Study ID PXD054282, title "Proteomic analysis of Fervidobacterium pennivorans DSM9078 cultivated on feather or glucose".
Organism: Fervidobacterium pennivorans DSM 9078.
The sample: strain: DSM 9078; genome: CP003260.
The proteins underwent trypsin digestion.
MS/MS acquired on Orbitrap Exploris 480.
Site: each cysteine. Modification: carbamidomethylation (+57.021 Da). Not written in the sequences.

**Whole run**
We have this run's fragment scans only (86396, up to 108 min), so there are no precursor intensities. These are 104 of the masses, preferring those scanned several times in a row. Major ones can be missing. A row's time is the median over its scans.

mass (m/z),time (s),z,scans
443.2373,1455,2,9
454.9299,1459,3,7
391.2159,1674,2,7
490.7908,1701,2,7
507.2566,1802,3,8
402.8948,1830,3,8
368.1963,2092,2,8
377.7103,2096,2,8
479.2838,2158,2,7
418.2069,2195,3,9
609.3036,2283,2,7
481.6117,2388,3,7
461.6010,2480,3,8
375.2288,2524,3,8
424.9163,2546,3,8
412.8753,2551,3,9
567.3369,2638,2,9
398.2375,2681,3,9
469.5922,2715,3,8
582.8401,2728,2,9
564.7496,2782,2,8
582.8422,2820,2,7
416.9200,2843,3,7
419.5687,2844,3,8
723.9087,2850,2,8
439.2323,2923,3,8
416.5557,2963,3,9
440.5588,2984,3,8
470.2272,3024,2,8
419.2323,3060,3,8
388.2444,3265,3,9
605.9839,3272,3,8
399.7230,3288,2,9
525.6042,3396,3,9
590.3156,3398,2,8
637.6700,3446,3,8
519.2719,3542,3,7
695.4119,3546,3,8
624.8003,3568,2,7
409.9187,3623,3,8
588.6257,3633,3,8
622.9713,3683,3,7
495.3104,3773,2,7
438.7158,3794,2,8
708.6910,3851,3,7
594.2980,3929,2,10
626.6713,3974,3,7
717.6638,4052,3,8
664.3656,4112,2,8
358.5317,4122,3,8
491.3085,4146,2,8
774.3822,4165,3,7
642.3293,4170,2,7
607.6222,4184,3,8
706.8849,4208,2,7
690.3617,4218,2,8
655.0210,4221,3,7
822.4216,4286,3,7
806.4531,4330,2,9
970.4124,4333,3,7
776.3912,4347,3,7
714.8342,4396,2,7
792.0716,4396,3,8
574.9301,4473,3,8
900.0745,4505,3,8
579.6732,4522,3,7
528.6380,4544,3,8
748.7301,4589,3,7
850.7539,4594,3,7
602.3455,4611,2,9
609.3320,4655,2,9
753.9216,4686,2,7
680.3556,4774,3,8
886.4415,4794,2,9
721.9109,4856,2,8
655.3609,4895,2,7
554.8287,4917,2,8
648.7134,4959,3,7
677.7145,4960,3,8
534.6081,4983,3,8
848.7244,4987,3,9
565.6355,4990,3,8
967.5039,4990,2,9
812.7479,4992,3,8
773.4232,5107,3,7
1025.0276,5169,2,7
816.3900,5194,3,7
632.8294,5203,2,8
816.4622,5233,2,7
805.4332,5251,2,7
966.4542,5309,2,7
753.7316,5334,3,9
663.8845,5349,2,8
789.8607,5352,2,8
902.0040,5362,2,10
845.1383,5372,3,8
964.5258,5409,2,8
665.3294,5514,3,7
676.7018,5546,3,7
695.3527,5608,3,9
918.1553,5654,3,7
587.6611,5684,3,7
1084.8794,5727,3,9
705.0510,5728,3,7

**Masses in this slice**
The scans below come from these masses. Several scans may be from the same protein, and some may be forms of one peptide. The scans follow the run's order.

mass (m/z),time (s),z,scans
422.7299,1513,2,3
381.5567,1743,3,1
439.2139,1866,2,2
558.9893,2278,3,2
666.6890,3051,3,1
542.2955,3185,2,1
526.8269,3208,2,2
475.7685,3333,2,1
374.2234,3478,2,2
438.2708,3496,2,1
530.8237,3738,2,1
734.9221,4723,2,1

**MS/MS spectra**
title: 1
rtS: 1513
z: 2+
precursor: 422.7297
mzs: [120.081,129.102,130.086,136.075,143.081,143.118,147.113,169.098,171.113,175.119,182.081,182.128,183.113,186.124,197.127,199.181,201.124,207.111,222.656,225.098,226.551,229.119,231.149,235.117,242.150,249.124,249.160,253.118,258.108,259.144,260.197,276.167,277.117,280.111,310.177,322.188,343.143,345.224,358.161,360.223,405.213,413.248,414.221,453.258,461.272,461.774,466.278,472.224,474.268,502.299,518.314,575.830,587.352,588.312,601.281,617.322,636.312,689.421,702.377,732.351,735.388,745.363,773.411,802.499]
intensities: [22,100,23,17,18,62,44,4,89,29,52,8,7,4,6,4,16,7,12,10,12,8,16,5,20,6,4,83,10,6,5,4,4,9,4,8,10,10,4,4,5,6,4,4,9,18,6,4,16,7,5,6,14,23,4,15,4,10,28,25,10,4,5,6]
Sequence: AADLEVAR
Est. probability: 90%
Other possibilities: none
Labelled peaks: b2 at 143.081, y1 at 175.119, b3 at 258.108, y3 at 345.224, precursor-NH3++ at 414.221, y4 at 474.268, y5 at 587.352, y6 at 702.377, y7 at 773.411

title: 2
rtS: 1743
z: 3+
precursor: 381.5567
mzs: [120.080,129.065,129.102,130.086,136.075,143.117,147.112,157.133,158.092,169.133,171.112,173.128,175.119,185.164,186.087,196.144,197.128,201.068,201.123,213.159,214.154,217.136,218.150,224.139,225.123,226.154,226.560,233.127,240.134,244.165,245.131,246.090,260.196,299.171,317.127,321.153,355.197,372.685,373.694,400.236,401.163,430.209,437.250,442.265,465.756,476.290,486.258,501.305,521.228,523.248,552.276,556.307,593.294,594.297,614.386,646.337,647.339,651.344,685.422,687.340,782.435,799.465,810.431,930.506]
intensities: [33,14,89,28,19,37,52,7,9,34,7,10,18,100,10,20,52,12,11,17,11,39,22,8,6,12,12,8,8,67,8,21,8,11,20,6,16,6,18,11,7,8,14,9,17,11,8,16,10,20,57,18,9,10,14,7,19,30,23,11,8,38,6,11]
Sequence: VIMNAIKEPK
Est. probability: 99%
Other possibilities: none
Labelled peaks: y1-H2O at 129.102, y1-NH3 at 130.086, y1 at 147.112, a2 at 185.164, b2 at 213.159, y2-H2O at 226.154, y2 at 244.165, int(NAI) at 299.171, int(MNA) at 317.127, y3-H2O at 355.197, y7++ at 400.236, int(IMNA) at 430.209, int(AIKE) at 442.265, y8++ at 465.756, y4 at 501.305, y5 at 614.386, y6 at 685.422, y7-NH3 at 782.435, y7 at 799.465, y8 at 930.506

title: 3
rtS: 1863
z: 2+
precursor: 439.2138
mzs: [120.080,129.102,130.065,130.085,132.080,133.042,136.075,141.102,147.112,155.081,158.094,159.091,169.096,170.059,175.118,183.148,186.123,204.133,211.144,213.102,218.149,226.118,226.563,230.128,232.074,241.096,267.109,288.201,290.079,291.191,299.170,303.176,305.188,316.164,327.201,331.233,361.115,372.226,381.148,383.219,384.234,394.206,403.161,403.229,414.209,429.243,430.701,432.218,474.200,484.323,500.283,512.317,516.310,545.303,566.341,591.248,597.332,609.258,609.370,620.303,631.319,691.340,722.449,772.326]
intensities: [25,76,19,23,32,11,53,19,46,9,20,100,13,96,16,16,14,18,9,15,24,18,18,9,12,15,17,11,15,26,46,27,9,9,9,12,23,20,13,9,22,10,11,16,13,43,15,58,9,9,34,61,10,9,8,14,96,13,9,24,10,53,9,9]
Sequence: WACEIAK
Est. probability: 99%
Other possibilities: none
Labelled peaks: y1-H2O at 129.102, y1-NH3 at 130.085, C(cam) immonium at 133.042, y1 at 147.112, W immonium at 159.091, y2 at 218.149, a2 at 230.128, y3 at 331.233, precursor-NH3++ at 430.701, y5 at 620.303, y6 at 691.340
Further peaks fit a co-eluting peptide: EHNIDYIEAGR (3+), giving y1 at 175.118, b2 at 267.109, y3 at 303.176, b3 at 381.148, y4 at 432.218, y5 at 545.303, b5 at 609.258, b6 at 772.326

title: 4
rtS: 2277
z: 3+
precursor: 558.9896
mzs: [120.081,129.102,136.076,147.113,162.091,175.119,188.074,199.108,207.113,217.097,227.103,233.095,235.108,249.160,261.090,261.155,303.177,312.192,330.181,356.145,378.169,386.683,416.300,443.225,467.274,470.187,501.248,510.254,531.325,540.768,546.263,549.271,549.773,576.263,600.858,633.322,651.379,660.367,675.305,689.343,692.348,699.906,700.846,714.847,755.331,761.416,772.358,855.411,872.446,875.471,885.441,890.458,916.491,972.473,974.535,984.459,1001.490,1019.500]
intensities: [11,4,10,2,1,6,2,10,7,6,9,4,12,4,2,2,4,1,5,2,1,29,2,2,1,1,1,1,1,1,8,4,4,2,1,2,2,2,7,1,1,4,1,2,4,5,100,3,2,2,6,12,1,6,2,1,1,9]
Sequence: LYPTLLVNKDTNRK
Est. probability: 90%
Other possibilities: none
Labelled peaks: y1-H2O at 129.102, Y immonium at 136.076, y1 at 147.113, a2 at 249.160, y10++ at 600.858, y5 at 633.322, y11++ at 651.379, y12++ at 699.906, y6 at 761.416, y7 at 875.471, y8 at 974.535

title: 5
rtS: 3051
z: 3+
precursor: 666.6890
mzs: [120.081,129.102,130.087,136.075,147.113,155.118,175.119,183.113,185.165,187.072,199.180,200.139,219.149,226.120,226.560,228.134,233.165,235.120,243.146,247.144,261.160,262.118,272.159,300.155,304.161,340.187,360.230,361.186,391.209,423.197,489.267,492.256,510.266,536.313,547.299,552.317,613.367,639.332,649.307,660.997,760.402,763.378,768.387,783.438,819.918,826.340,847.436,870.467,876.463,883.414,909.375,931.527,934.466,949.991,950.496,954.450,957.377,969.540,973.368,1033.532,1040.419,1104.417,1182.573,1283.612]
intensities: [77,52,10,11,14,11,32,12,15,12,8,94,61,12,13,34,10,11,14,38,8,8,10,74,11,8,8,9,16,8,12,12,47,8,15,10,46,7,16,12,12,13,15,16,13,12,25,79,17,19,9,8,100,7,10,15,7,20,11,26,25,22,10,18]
Sequence: VFLLNKTDLADSEYNKK
Est. probability: 99%
Other possibilities: none
Labelled peaks: F immonium at 120.081, y1-H2O at 129.102, y1-NH3 at 130.087, Y immonium at 136.075, y1 at 147.113, a2 at 219.149, b2 at 247.144, b3 at 360.230, y4 at 552.317, y13++ at 763.378, y6 at 768.387, y14++ at 819.918, y15++ at 876.463, y7 at 883.414, b8 at 931.527, y16++ at 949.991, y16++ isotope at 950.496, y8 at 954.450, y10 at 1182.573, y11 at 1283.612
Further peaks fit a co-eluting peptide: ADLVSSM(+15.99)PLVER (2+), giving y1 at 175.119, b2 at 187.072, b3 at 300.155, y2 at 304.161, y5 at 613.367, y6 at 760.402, y7 at 847.436, y8 at 934.466, y9 at 1033.532

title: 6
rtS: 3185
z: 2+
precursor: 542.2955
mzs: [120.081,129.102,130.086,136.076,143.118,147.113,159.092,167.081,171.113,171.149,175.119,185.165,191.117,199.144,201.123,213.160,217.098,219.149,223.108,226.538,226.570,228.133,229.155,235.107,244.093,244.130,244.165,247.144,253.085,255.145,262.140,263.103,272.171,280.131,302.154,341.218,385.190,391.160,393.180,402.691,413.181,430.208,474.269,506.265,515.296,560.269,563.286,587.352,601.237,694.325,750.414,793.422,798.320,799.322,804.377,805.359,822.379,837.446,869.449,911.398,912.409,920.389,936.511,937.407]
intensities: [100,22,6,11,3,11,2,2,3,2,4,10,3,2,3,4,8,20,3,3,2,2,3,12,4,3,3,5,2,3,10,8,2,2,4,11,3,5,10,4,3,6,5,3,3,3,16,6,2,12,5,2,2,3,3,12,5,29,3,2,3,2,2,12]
Sequence: FVSYLTTPR
Est. probability: 99%
Other possibilities: none
Labelled peaks: F immonium at 120.081, Y immonium at 136.076, y1 at 175.119, a2 at 219.149, b2 at 247.144, y2-NH3 at 255.145, y2 at 272.171, y4 at 474.269, y5 at 587.352, y6 at 750.414, y7 at 837.446, y8 at 936.511
Further peaks fit a co-eluting peptide: FDQMGLMDK (2+), giving y1 at 147.113, y2 at 262.140, b2 at 263.103, b3 at 391.160, y3 at 393.180, y4 at 506.265, y5 at 563.286, y6 at 694.325, y7 at 822.379, y8 at 937.407

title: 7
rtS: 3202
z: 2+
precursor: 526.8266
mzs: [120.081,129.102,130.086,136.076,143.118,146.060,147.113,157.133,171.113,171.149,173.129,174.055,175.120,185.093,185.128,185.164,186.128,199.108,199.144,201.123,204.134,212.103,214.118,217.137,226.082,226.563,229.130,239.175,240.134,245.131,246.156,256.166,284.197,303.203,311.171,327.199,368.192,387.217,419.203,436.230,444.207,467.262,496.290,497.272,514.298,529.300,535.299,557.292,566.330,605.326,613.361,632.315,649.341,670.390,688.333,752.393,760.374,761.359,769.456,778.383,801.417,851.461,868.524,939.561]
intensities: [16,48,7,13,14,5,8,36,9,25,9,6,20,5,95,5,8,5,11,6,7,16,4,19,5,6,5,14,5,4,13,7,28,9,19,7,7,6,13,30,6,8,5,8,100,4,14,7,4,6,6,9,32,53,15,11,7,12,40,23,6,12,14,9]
Sequence: IAVVGVPNVGK
Est. probability: 99%
Other possibilities: none
Labelled peaks: y1-H2O at 129.102, y1-NH3 at 130.086, int(AV-CO) at 143.118, y1 at 147.113, a2 at 157.133, int(AV) at 171.113, int(VV-CO) at 171.149, b2 at 185.128, int(VV) at 199.144, y2 at 204.134, int(PN) at 212.103, int(NV) at 214.118, int(VVG) at 256.166, b3 at 284.197, y3 at 303.203, int(VPN) at 311.171, int(GVPN) at 368.192, y5-NH3 at 497.272, y5 at 514.298, y6 at 613.361, y7 at 670.390, y8 at 769.456, y9 at 868.524, y10 at 939.561

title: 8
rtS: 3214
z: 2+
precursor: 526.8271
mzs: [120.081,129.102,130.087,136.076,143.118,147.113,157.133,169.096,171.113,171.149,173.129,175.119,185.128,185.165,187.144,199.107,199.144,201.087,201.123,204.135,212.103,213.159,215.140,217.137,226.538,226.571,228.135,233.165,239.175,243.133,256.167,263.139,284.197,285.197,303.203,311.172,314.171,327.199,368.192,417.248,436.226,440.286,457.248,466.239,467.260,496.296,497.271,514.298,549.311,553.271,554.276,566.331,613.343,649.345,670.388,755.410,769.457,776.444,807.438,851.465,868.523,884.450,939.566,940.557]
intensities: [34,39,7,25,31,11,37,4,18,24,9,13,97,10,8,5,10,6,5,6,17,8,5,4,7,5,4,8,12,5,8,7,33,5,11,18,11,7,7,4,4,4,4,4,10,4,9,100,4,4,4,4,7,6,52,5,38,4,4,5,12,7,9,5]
The same precursor as scan 7 and at about the same time. Shared peaks include that scan's y1, y2, y3, y5, y7, y8, y9 and y10.
Sequence: IAVVGVPNVGK
Est. probability: 99%
Other possibilities: none
Labelled peaks: y1-H2O at 129.102, y1-NH3 at 130.087, int(AV-CO) at 143.118, y1 at 147.113, a2 at 157.133, int(AV) at 171.113, int(VV-CO) at 171.149, b2 at 185.128, int(VV) at 199.144, y2 at 204.135, int(PN) at 212.103, int(VVG) at 256.167, b3 at 284.197, y3 at 303.203, int(VPN) at 311.172, int(GVPN) at 368.192, y4 at 417.248, b5 at 440.286, y5-NH3 at 497.271, y5 at 514.298, y7 at 670.388, y8 at 769.457, y9 at 868.523, y10 at 939.566

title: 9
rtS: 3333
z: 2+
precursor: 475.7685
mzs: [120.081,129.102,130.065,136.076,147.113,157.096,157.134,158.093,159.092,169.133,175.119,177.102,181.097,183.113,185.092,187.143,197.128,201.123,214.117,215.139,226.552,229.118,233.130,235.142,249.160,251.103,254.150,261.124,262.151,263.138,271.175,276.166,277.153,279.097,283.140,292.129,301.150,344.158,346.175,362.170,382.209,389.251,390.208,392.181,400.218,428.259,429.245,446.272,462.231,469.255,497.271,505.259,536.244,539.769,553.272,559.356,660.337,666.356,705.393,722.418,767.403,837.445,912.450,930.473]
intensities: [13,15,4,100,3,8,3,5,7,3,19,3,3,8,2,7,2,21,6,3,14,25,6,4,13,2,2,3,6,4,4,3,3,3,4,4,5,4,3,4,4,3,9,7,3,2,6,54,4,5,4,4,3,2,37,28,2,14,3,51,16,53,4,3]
Sequence: IDYIGTLR
Est. probability: 99%
Other possibilities: none
Labelled peaks: Y immonium at 136.076, y1-NH3 at 158.093, y1 at 175.119, int(TL-CO) at 187.143, int(TL-H2O) at 197.128, a2 at 201.123, int(TL) at 215.139, b2 at 229.118, int(YI-CO) at 249.160, int(DY-CO) at 251.103, y2-NH3 at 271.175, int(YI) at 277.153, int(DY) at 279.097, y3 at 389.251, b3 at 392.181, y4-H2O at 428.259, y4-NH3 at 429.245, y4 at 446.272, y5 at 559.356, y6-NH3 at 705.393, y6 at 722.418, y7 at 837.445

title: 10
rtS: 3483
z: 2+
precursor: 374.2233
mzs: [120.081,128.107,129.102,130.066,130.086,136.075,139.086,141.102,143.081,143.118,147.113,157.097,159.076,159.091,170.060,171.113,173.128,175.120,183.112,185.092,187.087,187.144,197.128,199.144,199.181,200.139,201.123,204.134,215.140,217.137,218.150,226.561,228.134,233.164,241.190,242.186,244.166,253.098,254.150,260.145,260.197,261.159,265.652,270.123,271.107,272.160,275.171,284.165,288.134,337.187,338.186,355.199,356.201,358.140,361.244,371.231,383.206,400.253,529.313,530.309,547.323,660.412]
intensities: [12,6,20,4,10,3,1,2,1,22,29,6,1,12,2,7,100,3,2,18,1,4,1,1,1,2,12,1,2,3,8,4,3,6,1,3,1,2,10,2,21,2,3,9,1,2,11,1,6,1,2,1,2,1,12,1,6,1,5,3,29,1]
Sequence: no confident match

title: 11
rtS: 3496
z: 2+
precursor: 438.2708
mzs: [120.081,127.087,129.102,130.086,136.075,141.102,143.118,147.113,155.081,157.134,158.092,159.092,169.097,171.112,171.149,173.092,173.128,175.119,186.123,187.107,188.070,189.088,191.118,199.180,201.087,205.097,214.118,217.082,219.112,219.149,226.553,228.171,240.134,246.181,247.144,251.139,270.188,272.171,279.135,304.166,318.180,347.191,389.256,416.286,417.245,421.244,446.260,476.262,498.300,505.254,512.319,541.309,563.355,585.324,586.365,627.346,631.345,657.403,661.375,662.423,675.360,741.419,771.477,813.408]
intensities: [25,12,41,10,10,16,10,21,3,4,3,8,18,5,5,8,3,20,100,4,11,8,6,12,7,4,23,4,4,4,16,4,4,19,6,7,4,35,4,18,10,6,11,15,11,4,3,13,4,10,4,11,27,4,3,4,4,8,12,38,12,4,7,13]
Sequence: NVVFGIVK
Est. probability: 99%
Other possibilities: none
Labelled peaks: F immonium at 120.081, y1-H2O at 129.102, y1-NH3 at 130.086, y1 at 147.113, a2 at 186.123, b2 at 214.118, y2-H2O at 228.171, y2 at 246.181, int(VFG) at 304.166, int(FGI) at 318.180, y4 at 416.286, y5 at 563.355, y6 at 662.423

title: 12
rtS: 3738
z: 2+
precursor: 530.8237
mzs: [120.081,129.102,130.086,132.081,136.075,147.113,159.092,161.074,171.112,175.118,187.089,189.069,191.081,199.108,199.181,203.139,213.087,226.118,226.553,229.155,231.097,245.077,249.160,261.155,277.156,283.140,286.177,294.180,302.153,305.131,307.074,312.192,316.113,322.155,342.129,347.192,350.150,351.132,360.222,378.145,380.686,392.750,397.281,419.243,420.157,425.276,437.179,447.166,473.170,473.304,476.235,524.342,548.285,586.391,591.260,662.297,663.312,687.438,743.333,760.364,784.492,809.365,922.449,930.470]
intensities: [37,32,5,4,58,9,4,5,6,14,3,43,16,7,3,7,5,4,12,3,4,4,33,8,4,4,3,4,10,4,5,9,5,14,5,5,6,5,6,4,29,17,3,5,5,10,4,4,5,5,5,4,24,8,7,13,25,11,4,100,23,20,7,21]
Against scan 4, the neutral mass is about 614.31 Da lighter. Recurring here: scan 4's y1. Shifted by that mass, divided by the ion's charge: that scan's y7 to 261.155 (y2 here), y8 to 360.222 (y3 here), y12++ to 392.750 (y7++ here).
Sequence: LYPTLLVNK
Est. probability: 99%
Other possibilities: none
Labelled peaks: y1-H2O at 129.102, y1-NH3 at 130.086, Y immonium at 136.075, y1 at 147.113, a2 at 249.160, y2 at 261.155, b2 at 277.156, int(PTL-H2O) at 294.180, int(PTL) at 312.192, y3 at 360.222, y7++ at 392.750, int(PTLL) at 425.276, y4 at 473.304, int(PTLLV) at 524.342, y5 at 586.391, y6 at 687.438, y7 at 784.492
Further peaks fit a co-eluting peptide: MGLPDEMIR (2+), giving y1 at 175.118, b2 at 189.069, b3 at 302.153, y3 at 419.243, y4 at 548.285, y5 at 663.312, y6 at 760.364, y8 at 930.470

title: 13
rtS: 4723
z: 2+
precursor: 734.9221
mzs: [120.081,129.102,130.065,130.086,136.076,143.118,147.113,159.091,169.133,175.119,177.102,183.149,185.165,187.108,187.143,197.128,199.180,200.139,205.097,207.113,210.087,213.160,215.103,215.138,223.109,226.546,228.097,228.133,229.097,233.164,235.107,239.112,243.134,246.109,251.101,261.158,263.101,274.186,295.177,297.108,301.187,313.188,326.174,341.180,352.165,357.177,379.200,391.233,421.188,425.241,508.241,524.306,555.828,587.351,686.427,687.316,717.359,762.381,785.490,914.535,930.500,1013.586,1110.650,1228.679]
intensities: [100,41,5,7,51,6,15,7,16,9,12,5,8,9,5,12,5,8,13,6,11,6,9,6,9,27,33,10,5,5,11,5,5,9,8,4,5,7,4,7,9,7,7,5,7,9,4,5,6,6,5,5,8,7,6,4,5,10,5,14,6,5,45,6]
Sequence: GSTIPVEVVLNNVK
Est. probability: 99%
Other possibilities: none
Labelled peaks: y1-H2O at 129.102, y1-NH3 at 130.086, y1 at 147.113, b3-H2O at 228.097, b3 at 246.109, int(PVE) at 326.174, b4-H2O at 341.180, int(PVEV) at 425.241, int(PVEVV) at 524.306, y10++ at 555.828, y5 at 587.351, y6 at 686.427, y7 at 785.490, y8 at 914.535, y9 at 1013.586, y10 at 1110.650

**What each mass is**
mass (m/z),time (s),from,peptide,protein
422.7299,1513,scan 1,AADLEVAR,Flagellar motor component (H9U9K4)
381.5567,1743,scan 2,VIMNAIKEPK,Flagellar motor component (H9U9K4)
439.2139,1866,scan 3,WACEIAK,Ribosome biogenesis GTPase A (H9UCA5)
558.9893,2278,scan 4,LYPTLLVNKDTNRK,Ribosome biogenesis GTPase A (H9UCA5)
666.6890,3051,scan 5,VFLLNKTDLADSEYNKK,Ribosome biogenesis GTPase A (H9UCA5)
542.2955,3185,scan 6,FVSYLTTPR,"ABC-type multidrug transport system, permease component (H9UC24)"
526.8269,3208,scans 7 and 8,IAVVGVPNVGK,Ribosome biogenesis GTPase A (H9UCA5)
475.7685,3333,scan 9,IDYIGTLR,Flagellar motor component (H9U9K4)
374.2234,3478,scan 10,unknown,-
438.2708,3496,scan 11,NVVFGIVK,Flagellar motor component (H9U9K4)
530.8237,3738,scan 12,LYPTLLVNK,Ribosome biogenesis GTPase A (H9UCA5)
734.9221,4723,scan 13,GSTIPVEVVLNNVK,"ABC-type multidrug transport system, permease component (H9UC24)"

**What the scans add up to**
- Scans 1, 2, 9 and 11: 4 peptides of Flagellar motor component (Ferpe_0035, H9U9K4). These scans cover residues 54-79 and 211-218 of its 262 residues.
- Scans 3, 4, 5, 7, 8 and 12: 5 peptides of Ribosome biogenesis GTPase A (Ferpe_1041, H9UCA5). These scans cover residues 60-97 and 115-125 of its 270 residues.
- Scans 6 and 13: 2 peptides of ABC-type multidrug transport system, permease component (Ferpe_0957, H9UC24). These scans cover residues 113-126 and 277-285 of its 333 residues.